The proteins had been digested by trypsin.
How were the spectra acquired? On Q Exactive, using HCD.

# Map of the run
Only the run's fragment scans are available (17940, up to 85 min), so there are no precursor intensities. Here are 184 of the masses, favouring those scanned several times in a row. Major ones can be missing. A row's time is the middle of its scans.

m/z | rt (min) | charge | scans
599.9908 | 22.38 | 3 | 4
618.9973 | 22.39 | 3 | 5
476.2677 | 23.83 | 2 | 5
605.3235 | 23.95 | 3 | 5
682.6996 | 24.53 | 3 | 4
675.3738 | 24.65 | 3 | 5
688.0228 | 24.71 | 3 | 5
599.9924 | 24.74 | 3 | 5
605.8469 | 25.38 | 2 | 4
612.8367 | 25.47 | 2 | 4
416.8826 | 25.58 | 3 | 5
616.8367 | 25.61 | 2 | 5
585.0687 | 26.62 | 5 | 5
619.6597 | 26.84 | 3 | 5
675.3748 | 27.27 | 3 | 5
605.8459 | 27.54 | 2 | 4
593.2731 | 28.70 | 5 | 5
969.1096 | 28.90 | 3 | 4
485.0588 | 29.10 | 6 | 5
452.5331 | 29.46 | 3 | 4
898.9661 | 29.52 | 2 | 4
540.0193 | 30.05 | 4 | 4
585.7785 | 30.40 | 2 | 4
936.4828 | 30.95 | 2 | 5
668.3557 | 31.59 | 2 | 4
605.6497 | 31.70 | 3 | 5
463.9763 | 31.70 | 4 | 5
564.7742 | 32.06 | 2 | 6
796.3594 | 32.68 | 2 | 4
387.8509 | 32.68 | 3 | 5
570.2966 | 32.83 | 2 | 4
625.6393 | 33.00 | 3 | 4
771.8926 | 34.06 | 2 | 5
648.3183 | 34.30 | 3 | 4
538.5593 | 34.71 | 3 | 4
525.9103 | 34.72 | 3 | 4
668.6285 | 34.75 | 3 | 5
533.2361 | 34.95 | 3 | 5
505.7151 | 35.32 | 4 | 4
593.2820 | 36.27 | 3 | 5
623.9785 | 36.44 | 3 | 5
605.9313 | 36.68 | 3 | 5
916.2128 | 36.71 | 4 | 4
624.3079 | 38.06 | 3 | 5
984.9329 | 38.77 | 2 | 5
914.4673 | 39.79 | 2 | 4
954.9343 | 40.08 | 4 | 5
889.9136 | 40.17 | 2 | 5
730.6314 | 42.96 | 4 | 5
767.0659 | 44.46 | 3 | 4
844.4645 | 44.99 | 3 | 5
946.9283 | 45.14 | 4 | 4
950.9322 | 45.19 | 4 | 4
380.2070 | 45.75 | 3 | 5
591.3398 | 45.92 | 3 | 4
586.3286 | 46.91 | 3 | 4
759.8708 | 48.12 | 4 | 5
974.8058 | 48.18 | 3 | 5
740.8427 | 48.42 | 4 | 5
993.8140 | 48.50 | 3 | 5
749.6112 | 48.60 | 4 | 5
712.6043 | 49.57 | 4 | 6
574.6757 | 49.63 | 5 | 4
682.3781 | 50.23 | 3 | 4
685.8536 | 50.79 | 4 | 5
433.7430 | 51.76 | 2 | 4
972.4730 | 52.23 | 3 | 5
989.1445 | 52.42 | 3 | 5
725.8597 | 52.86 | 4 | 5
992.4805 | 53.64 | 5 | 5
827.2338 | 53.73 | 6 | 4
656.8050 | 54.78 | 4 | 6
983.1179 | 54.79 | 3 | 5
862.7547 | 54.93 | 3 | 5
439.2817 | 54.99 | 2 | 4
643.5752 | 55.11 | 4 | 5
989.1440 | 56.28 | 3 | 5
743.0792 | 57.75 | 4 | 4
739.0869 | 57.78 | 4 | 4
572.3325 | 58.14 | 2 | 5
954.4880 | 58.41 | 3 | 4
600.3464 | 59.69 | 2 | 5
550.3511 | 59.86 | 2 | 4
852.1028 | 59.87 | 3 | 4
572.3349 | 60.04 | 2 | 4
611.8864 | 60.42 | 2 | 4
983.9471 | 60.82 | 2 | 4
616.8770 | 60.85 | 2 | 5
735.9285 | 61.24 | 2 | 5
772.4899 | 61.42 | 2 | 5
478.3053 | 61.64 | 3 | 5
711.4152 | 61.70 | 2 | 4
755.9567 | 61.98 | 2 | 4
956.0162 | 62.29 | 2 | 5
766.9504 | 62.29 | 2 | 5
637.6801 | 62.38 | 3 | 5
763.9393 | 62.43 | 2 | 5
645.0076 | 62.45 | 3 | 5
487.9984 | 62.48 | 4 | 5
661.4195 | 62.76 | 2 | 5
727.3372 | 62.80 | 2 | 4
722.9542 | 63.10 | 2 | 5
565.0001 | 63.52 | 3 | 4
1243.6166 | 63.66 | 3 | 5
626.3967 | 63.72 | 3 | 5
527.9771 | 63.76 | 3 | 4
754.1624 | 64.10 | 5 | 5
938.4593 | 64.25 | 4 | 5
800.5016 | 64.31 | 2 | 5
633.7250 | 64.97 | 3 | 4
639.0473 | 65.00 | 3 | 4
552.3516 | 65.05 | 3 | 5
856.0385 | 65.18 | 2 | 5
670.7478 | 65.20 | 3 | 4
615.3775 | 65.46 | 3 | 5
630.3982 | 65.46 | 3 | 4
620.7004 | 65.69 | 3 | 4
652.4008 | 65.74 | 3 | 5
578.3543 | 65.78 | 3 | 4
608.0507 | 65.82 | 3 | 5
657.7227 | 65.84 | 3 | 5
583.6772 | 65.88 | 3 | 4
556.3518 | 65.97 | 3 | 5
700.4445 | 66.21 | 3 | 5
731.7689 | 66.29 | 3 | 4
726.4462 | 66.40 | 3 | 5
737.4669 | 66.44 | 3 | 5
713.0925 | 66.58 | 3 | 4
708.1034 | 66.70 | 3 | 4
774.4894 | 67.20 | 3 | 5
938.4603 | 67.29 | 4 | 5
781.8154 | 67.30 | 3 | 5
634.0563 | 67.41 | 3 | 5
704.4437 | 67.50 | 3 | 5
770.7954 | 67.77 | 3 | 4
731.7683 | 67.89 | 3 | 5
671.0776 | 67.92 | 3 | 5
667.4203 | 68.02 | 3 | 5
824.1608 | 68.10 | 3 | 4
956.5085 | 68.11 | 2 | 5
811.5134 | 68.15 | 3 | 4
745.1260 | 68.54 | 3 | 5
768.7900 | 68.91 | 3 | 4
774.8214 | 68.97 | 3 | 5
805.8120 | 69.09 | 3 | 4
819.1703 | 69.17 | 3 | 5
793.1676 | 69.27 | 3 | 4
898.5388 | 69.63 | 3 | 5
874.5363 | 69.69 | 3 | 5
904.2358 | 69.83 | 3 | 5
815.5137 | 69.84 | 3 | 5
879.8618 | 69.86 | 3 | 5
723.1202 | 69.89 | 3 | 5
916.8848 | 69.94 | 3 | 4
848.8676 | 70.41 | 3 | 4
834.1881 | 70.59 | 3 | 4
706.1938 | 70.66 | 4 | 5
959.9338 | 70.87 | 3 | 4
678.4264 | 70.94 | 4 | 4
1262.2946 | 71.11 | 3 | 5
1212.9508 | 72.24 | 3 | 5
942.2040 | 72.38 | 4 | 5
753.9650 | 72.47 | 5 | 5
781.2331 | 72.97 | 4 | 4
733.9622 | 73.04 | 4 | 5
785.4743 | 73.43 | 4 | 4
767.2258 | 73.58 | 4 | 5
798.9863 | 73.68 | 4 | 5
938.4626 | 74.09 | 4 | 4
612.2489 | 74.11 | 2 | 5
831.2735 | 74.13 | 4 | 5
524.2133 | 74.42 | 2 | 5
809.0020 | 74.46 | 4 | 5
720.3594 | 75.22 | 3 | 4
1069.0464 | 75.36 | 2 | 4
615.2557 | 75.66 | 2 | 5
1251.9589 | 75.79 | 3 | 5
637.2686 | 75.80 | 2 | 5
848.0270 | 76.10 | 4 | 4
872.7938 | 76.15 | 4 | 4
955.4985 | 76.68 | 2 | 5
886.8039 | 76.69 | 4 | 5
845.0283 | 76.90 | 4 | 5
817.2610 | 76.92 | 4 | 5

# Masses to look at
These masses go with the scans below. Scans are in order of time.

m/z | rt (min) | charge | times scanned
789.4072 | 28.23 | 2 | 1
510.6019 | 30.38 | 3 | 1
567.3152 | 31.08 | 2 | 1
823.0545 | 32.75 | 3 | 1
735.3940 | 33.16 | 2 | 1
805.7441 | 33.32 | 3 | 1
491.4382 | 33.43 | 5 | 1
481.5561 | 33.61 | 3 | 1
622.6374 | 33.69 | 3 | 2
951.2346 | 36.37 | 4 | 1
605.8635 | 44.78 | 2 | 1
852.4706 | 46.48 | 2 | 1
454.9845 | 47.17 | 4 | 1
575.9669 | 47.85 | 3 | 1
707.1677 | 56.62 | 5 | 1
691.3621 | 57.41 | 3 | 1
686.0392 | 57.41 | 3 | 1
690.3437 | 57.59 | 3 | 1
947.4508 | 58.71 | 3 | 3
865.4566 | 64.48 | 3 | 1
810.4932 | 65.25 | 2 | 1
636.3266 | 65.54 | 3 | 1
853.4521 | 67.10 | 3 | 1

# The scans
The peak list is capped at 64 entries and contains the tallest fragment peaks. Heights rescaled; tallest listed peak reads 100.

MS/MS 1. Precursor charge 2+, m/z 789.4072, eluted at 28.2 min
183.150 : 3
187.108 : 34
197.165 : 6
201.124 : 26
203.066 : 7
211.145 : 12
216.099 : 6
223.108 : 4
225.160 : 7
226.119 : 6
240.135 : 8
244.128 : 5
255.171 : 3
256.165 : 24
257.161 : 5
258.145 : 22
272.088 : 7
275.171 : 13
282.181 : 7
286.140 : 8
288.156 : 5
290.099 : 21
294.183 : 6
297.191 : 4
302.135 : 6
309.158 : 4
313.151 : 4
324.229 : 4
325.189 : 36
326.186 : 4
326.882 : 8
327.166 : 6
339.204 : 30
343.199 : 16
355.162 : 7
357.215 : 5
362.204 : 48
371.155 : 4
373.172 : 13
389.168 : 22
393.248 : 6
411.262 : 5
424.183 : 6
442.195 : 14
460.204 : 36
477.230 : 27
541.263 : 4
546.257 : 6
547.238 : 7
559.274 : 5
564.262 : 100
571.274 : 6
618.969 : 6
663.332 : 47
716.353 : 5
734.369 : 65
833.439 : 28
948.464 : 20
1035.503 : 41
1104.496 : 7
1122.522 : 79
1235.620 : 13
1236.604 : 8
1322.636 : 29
Ions assigned: 275.171 y2, 362.204 y3, 1035.503 y9, 1122.522 y10, 1235.620 y11, 244.128 b2, 343.199 b3, 716.353 b13++, 257.161 y2-H2O, 258.145 y2-NH3, 1104.496 y10-H2O, 226.119 b2-H2O, 325.189 b3-H2O
Top hit: DKVLSTSENEISQK
P(correct): 98%
Competing matches: none

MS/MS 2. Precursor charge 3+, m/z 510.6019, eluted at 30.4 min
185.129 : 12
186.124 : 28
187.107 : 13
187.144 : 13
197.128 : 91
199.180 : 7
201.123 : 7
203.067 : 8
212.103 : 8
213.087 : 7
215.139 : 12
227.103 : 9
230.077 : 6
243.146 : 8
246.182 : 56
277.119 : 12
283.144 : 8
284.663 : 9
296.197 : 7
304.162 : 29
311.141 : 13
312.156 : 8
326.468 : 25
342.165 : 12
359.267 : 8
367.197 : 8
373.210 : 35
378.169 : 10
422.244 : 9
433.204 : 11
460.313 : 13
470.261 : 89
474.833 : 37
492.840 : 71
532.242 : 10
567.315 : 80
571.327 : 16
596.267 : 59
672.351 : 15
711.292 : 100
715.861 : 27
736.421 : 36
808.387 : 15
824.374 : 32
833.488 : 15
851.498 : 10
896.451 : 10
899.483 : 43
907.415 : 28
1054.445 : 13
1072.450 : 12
Ions assigned: 246.182 y2, 359.267 y3, 460.313 y4, 736.421 y6, 899.483 y7, 571.327 y10++, 672.351 y12++, 715.861 y13++, 187.107 b2
Top hit: VSSDGGKYFETLVK
P(correct): 99%
Competing matches: none
Likely interfering peptide: KPPNLSITIPPPEK/3 at m/z 510.97, with 373.210 y3, 470.261 y4, 567.315 y5, 851.498 b8

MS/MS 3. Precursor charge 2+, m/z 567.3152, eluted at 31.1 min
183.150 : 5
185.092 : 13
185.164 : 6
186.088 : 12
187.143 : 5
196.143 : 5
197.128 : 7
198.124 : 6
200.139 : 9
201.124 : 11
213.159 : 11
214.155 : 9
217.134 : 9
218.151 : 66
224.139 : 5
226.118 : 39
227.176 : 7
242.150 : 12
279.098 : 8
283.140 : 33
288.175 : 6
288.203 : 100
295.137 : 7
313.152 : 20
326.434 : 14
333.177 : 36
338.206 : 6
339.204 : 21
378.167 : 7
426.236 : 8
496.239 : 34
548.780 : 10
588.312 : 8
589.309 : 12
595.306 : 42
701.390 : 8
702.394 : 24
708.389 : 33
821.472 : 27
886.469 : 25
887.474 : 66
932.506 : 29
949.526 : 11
Ions assigned: 218.151 y2, 333.177 y3, 496.239 y4, 595.306 y5, 708.389 y6, 821.472 y7, 949.526 y8, 185.092 b2, 313.152 b3, 426.236 b4, 200.139 y2-H2O, 201.124 y2-NH3, 932.506 y8-NH3, 295.137 b3-H2O, 185.164 int(LV-CO), 198.124 int(PQ-CO), 213.159 int(LV), 214.155 int(QL-CO), 226.118 int(PQ), 227.176 int(LL), 242.150 int(QL), 279.098 int(YD), 339.204 int(PQL), 378.167 int(VYD)
Top hit: SPQLLVYDAK
P(correct): 99%
Competing matches: none

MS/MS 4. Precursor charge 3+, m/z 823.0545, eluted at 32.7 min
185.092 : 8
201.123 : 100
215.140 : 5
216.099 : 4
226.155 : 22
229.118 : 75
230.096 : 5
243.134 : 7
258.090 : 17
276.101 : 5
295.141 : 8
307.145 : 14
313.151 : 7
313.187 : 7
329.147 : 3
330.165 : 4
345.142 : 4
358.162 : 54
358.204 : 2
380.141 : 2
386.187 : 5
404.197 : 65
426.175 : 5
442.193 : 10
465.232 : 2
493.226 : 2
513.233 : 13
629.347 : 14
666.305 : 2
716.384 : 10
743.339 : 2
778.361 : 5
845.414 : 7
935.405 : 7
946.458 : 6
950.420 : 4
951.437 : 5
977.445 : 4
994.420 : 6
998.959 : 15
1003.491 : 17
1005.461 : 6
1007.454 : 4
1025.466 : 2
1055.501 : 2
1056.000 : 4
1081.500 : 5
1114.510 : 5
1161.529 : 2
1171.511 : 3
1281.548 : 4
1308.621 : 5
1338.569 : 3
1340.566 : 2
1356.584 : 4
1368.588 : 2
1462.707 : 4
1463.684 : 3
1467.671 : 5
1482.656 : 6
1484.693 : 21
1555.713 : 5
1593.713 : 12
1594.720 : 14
Ions assigned: none made
Top hit: no peptide assigned

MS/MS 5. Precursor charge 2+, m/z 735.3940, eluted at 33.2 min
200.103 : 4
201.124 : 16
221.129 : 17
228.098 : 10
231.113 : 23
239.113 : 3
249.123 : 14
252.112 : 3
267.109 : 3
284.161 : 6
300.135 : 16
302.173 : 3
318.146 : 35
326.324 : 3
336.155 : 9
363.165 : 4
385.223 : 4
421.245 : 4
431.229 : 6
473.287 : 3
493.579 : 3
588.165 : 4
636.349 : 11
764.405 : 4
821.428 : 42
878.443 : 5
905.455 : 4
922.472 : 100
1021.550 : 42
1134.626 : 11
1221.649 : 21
Ions assigned: 473.287 y4, 636.349 y5, 764.405 y6, 821.428 y7, 922.472 y8, 1021.550 y9, 1134.626 y10, 1221.649 y11, 249.123 b2, 336.155 b3, 385.223 y3-NH3, 905.455 y8-NH3, 231.113 b2-H2O, 318.146 b3-H2O, 431.229 b4-H2O, 221.129 a2, 200.103 int(AQ), 201.124 int(SL), 284.161 int(TSL-H2O), 302.173 int(TSL), 363.165 int(QYA)
Top hit: FTSLVTGQYAQVR
P(correct): 99%
Competing matches: none

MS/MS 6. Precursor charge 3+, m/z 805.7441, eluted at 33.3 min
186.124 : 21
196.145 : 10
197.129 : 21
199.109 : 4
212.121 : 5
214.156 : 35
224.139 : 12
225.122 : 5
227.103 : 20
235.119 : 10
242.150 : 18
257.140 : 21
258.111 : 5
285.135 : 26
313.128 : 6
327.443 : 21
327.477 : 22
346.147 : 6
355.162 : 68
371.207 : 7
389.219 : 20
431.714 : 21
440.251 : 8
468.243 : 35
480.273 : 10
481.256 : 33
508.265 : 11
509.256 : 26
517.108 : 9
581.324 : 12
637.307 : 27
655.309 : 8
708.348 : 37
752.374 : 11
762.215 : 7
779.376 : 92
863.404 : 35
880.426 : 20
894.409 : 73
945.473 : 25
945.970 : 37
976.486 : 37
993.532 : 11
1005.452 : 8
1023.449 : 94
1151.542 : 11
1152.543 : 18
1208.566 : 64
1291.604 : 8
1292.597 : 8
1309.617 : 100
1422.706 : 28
Ions assigned: 637.307 y5, 708.348 y6, 779.376 y7, 894.409 y8, 1023.449 y9, 1151.542 y10, 1208.566 y11, 1309.617 y12, 655.309 y12++, 1422.706 y13, 945.473 y17++, 242.150 b2, 389.219 b3, 752.374 b6, 880.426 b7, 1005.452 y9-H2O, 1291.604 y12-H2O, 1292.597 y12-NH3, 224.139 b2-H2O, 225.122 b2-NH3, 371.207 b3-H2O, 508.265 b4-H2O, 509.256 b4-NH3, 863.404 b7-NH3, 431.714 b7-H2O++, 976.486 b8-NH3, 214.156 a2, 186.124 int(GK), 199.109 int(PE-CO), 227.103 int(PE), 235.119 int(HP), 257.140 int(FH-CO), 258.111 int(EQ), 285.135 int(FH), 355.162 int(PEQ), 468.243 int(PEQL), 945.970 y17++ iso1
Top hit: QLFHPEQLITGKEDAANNYAR
P(correct): 99%
Competing matches: none

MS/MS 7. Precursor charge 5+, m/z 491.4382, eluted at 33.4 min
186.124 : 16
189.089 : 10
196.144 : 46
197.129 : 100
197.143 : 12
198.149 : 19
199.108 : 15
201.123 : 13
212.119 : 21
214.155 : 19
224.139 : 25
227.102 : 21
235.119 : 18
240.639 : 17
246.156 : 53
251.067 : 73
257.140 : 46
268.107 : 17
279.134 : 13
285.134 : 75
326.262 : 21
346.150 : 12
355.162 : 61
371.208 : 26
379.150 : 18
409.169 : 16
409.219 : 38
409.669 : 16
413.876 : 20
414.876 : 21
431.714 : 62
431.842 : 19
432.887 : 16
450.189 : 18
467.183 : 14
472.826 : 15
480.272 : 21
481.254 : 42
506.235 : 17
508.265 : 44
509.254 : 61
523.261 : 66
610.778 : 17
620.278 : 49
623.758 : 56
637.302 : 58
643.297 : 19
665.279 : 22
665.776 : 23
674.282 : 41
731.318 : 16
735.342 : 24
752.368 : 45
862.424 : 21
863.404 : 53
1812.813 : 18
Ions assigned: 246.156 y2, 409.219 y3, 523.261 y4, 637.302 y5, 623.758 y11++, 674.282 y12++, 643.297 y17+++, 752.368 b6, 506.235 y4-NH3, 620.278 y5-NH3, 665.279 y12-H2O++, 1812.813 y16-H2O, 224.139 b2-H2O, 371.208 b3-H2O, 508.265 b4-H2O, 509.254 b4-NH3, 735.342 b6-NH3, 862.424 b7-H2O, 863.404 b7-NH3, 431.714 b7-H2O++, 214.155 a2, 186.124 int(GK), 199.108 int(PE-CO), 227.102 int(PE), 235.119 int(HP), 257.140 int(FH-CO), 285.134 int(FH), 355.162 int(PEQ), 665.776 y12-H2O++ iso1
Top hit: QLFHPEQLITGKEDAANNYAR, carrying a calcium ion in place of two protons (+37.947 Da) at an undetermined site
P(correct): 40%
Competing matches: none

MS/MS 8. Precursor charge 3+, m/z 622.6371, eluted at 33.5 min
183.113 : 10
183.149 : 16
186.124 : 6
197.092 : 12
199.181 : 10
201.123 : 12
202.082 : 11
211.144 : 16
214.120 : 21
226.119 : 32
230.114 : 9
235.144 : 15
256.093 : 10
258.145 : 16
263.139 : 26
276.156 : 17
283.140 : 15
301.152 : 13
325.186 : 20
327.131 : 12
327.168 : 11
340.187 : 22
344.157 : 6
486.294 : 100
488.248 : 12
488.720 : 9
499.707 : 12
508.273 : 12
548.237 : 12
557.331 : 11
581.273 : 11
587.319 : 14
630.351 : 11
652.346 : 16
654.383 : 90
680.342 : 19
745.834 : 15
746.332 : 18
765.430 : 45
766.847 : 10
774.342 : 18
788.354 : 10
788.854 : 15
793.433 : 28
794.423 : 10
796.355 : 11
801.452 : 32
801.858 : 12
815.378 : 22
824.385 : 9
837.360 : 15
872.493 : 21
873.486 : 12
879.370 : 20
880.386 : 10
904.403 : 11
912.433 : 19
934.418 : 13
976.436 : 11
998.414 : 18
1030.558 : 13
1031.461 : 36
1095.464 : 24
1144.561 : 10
Ions assigned: none made
Top hit: unknown

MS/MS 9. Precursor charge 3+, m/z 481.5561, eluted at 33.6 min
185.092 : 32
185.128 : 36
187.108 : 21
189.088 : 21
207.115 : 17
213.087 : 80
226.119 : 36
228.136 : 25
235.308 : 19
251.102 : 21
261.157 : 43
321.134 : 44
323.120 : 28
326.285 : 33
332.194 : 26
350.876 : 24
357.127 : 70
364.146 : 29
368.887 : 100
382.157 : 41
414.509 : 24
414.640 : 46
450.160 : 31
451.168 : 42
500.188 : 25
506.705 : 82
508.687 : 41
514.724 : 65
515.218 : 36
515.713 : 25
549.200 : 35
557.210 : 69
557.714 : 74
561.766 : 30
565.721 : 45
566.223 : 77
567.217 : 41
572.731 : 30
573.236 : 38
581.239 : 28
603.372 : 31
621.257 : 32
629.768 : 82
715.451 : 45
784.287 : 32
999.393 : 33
Ions assigned: 261.157 y2, 332.194 y3, 581.239 y10++, 629.768 y11++, 185.128 b2, 784.287 b7, 572.731 y10-NH3++, 621.257 y11-NH3++, 573.236 y10-NH3++ iso1
Top hit: LAPDYDALDVANK with a calcium ion in place of two protons (+37.947 Da) (unlocalised)
P(correct): 40%
Competing matches: none

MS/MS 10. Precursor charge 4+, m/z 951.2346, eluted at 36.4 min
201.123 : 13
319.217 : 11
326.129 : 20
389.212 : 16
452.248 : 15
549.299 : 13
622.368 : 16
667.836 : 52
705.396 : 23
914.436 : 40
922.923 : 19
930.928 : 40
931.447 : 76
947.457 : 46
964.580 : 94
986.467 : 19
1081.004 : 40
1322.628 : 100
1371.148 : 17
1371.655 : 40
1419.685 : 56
Ions assigned: 389.212 y6++, 667.836 y11++, 930.928 y16++, 1081.004 y19++, 1322.628 y23++, 1371.148 y24++, 914.436 y24+++, 1419.685 y25++, 964.580 b9, 986.467 y8-NH3, 201.123 int(LS), 452.248 int(PPEK), 549.299 int(PPPEK), 1371.655 y24++ iso1
Top hit: KPPNLSITIPPPEKETQAPGEQDSMLPEGFQNRR
P(correct): 60%
Competing matches: none

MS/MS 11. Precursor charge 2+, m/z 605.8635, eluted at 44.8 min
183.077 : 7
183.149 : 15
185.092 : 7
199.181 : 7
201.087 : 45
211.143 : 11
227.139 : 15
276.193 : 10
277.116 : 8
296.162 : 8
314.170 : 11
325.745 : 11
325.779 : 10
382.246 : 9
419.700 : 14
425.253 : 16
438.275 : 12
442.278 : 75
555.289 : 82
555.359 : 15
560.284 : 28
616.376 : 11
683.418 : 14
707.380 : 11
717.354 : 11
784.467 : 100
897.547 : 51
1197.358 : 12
Ions assigned: 442.278 y4, 555.359 y5, 683.418 y6, 784.467 y7, 897.547 y8, 201.087 b2, 314.170 b3, 425.253 y4-NH3, 183.077 b2-H2O, 296.162 b3-H2O, 183.149 int(IP-CO), 211.143 int(IP)
Top hit: EALLTQIPLGR
P(correct): 99%
Competing matches: none

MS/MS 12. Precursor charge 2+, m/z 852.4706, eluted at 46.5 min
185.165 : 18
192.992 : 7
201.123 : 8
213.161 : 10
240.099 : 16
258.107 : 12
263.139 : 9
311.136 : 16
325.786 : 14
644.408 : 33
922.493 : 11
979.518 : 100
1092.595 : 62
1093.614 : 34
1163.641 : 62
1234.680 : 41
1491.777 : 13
Ions assigned: 644.408 y6, 922.493 y8, 979.518 y9, 1092.595 y10, 1163.641 y11, 1234.680 y12, 1491.777 y14, 213.161 b2, 185.165 a2, 201.123 int(TV), 240.099 int(EQ-H2O), 258.107 int(EQ)
Top hit: LVEQAALGYDVVATVR
P(correct): 90%
Competing matches: none

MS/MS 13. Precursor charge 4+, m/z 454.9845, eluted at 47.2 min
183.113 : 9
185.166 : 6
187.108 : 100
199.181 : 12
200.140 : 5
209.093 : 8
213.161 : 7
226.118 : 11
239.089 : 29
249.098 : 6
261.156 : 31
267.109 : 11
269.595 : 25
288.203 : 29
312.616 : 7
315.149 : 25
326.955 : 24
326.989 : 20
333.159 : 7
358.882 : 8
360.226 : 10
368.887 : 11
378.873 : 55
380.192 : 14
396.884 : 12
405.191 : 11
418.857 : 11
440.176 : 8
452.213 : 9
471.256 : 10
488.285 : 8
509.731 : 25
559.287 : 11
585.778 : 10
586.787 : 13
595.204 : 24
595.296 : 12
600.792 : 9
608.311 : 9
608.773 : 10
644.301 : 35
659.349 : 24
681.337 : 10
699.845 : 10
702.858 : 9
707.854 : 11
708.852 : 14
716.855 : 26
Ions assigned: 261.156 y2, 360.226 y3, 488.285 y4, 559.287 y9++, 659.349 y11++, 716.855 y12++, 608.773 b11++, 471.256 y4-NH3, 707.854 y12-H2O++
Top hit: GLDVDSLVIEHIQVNK plus a calcium ion in place of two protons (+37.947 Da), site not determined
P(correct): 40%
Competing matches: none

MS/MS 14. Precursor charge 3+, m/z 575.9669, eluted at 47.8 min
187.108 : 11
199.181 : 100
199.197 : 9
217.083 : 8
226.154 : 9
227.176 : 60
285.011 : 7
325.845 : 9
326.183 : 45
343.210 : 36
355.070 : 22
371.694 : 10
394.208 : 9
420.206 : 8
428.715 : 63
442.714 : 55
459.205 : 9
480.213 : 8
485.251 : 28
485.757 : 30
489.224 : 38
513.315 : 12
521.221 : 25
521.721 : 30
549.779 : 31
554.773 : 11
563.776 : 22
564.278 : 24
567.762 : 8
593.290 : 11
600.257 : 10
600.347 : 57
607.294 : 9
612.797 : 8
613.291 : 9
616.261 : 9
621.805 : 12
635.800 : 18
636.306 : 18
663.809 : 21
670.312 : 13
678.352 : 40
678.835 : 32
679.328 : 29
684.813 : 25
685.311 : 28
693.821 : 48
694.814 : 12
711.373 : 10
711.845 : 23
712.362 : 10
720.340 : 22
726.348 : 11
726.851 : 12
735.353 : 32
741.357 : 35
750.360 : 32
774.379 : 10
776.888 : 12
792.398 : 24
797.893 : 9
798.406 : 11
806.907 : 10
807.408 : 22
Ions assigned: 343.210 y3, 513.315 y5, 600.347 y6, 693.821 y13++, 750.360 y14++, 806.907 y15++, 227.176 b2, 326.183 y3-NH3, 489.224 y9-NH3++, 567.762 y11-H2O++, 684.813 y13-H2O++, 685.311 y13-NH3++, 741.357 y14-H2O++, 797.893 y15-H2O++, 199.181 a2
Top hit: LLIYAASNLESGIPAR plus a calcium ion in place of two protons (+37.947 Da), site not determined
P(correct): 40%
Competing matches: none

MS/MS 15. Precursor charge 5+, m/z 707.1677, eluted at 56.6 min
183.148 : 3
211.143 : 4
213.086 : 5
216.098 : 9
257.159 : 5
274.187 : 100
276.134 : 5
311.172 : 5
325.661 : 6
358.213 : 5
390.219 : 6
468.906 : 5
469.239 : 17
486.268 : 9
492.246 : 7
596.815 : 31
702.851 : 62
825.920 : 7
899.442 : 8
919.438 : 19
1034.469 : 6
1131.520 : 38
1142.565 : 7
Ions assigned: 274.187 y2, 486.268 y4, 390.219 y6++, 596.815 y10++, 702.851 y12++, 468.906 y12+++, 825.920 y14++, 899.442 y15++, 492.246 b4, 257.159 y2-NH3, 469.239 y4-NH3, 311.172 b3-H2O, 183.148 int(PL-CO), 211.143 int(PL), 213.086 int(PD), 216.098 int(SQ), 276.134 int(FQ), 358.213 int(PLF)
Top hit: LSQYLDSSQVKPLFQFFVPDALNDRHPDVR
P(correct): 90%
Competing matches: none

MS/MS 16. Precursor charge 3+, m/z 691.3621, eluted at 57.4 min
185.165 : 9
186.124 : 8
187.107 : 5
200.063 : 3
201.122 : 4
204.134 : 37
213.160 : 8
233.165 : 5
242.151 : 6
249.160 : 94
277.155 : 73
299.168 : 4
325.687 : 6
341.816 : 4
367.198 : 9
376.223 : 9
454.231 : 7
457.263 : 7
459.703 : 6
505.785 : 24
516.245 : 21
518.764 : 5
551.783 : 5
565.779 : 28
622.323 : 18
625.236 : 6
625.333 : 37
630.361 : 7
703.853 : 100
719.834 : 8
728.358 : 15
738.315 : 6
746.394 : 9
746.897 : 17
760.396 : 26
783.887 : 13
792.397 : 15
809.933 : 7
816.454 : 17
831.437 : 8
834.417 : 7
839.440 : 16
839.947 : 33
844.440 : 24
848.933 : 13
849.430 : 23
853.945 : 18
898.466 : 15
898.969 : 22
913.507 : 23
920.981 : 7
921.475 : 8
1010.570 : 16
Ions assigned: 204.134 y2, 367.198 y3, 454.231 y4, 728.358 y14++, 792.397 y15++, 848.933 y16++, 898.466 y17++, 277.155 b2, 376.223 b3, 186.124 y2-H2O, 187.107 y2-NH3, 249.160 a2, 849.430 y16++ iso1, 898.969 y17++ iso1
Top hit: YLVLQGVAPGQLELVSYGK with a calcium ion in place of two protons (+37.947 Da); the site is not settled
P(correct): 40%
Competing matches: none

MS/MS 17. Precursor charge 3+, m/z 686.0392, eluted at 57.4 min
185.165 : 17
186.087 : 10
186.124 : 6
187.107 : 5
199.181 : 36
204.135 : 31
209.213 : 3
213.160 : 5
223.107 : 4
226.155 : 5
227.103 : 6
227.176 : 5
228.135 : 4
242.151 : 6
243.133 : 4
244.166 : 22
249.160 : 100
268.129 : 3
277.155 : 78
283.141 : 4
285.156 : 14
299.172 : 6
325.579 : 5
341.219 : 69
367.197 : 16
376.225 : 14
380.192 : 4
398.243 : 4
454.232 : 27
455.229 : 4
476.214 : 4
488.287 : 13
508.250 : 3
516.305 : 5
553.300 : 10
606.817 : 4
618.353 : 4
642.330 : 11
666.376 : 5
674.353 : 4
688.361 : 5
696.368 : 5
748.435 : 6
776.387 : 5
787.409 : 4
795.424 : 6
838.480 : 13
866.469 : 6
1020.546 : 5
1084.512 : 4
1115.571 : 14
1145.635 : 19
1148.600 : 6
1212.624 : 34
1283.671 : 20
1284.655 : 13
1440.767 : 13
Ions assigned: none made
Top hit: none found

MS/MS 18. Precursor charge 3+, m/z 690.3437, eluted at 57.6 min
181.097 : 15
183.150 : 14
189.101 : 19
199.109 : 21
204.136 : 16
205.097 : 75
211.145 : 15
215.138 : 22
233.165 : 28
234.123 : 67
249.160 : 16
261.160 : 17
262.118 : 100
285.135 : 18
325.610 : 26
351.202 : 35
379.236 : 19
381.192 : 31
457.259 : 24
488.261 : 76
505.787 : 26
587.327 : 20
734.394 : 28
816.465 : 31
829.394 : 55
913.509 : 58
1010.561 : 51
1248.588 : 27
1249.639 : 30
Ions assigned: none made
Top hit: none found

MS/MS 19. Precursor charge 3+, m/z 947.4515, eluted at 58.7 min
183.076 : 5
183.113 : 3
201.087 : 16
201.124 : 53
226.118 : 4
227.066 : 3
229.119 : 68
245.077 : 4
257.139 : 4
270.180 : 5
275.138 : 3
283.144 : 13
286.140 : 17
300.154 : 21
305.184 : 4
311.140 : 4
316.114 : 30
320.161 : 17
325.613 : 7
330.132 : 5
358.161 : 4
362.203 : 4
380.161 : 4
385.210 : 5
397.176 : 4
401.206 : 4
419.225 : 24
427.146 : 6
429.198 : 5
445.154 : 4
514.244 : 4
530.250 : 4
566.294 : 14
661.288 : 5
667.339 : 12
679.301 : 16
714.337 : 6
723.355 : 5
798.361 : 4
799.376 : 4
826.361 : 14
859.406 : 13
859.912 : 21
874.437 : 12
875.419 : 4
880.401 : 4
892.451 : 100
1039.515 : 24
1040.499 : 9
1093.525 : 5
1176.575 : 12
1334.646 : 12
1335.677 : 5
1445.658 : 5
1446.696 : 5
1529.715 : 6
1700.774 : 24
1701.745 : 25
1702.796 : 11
Ions assigned: 305.184 y3, 362.203 y4, 419.225 y5, 566.294 y6, 667.339 y7, 201.087 b2, 316.114 b3, 429.198 b4, 275.138 y6-NH3++, 183.076 b2-H2O, 401.206 a4
Top hit: AEDLAVYYC[+57.0215]QQYYSYPRTFGGGTK isolated at M+3
P(correct): 85%
Competing matches: none

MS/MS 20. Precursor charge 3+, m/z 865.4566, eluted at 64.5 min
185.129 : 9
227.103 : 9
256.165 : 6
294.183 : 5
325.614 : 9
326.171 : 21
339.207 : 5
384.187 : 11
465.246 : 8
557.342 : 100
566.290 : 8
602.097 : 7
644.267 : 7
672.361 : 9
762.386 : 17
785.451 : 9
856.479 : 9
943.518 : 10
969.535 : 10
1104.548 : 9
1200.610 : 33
Ions assigned: 557.342 y5, 672.361 y6, 785.451 y7, 856.479 y8, 943.518 y9, 1200.610 y11, 185.129 b2, 256.165 b3, 339.207 b4-H2O, 227.103 int(EP), 326.171 int(PEV), 644.267 int(PC[+57.0215]SALD)
Top hit: AIATEPEVLLLDEPC[+57.0215]SALDPIATR
P(correct): 90%
Competing matches: none

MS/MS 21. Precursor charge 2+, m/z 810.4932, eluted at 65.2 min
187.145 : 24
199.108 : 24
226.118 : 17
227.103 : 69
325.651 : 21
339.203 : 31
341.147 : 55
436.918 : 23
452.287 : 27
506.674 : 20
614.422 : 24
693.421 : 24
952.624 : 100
Ions assigned: none made
Top hit: unidentified

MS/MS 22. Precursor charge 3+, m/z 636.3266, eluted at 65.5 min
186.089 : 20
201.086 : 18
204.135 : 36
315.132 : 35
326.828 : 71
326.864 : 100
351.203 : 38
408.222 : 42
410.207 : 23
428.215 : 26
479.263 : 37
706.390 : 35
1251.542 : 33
Ions assigned: 204.135 y2, 351.203 y3, 408.222 y4, 479.263 y5, 706.390 y8, 186.089 b2, 315.132 b3, 428.215 b4, 410.207 b4-H2O, 201.086 int(AE)
Top hit: NAELMSLAEIEGGIAGFGK
P(correct): 90%
Competing matches: none

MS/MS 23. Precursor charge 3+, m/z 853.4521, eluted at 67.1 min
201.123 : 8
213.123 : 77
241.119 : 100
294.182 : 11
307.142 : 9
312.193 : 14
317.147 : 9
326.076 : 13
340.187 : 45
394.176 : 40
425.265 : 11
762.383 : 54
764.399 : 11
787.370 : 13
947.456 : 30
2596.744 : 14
Ions assigned: 307.142 y2, 394.176 y3, 762.383 y7, 947.456 y9, 787.370 b7, 201.123 a2, 294.182 int(PLT-H2O), 312.193 int(PLT)
Top hit: DIELTQSPLTLSVTIGQPASISC[+57.0215]K
P(correct): 60%
Competing matches: none

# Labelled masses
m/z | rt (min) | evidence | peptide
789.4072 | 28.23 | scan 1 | DKVLSTSENEISQK
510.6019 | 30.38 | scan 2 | VSSDGGKYFETLVK
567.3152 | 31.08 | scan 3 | SPQLLVYDAK
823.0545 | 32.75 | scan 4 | unlabelled
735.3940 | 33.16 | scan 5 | FTSLVTGQYAQVR
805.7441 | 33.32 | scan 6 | QLFHPEQLITGKEDAANNYAR
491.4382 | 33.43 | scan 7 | QLFHPEQLITGKEDAANNYAR + a calcium ion in place of two protons (+37.947 Da) (site open) (only a guess)
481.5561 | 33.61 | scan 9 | LAPDYDALDVANK and a calcium ion in place of two protons (+37.947 Da), position not fixed by the fragments (only a guess)
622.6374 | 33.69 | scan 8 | unlabelled
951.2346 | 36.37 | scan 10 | KPPNLSITIPPPEKETQAPGEQDSMLPEGFQNRR (uncertain)
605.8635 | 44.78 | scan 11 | EALLTQIPLGR
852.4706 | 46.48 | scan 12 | LVEQAALGYDVVATVR
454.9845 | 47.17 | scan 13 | GLDVDSLVIEHIQVNK with a calcium ion in place of two protons (+37.947 Da); the site is not settled (only a guess)
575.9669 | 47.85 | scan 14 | LLIYAASNLESGIPAR with a calcium ion in place of two protons (+37.947 Da); the site is not settled (only a guess)
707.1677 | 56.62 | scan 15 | LSQYLDSSQVKPLFQFFVPDALNDRHPDVR
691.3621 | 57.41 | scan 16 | YLVLQGVAPGQLELVSYGK and a calcium ion in place of two protons (+37.947 Da), position not fixed by the fragments (only a guess)
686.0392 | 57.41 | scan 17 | unlabelled
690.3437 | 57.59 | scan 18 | unlabelled
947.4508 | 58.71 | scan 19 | AEDLAVYYC[+57.0215]QQYYSYPRTFGGGTK isolated at M+3
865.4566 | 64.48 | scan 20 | AIATEPEVLLLDEPC[+57.0215]SALDPIATR
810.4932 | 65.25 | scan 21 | unlabelled
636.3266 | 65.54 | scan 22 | NAELMSLAEIEGGIAGFGK
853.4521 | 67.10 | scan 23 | DIELTQSPLTLSVTIGQPASISC[+57.0215]K (uncertain)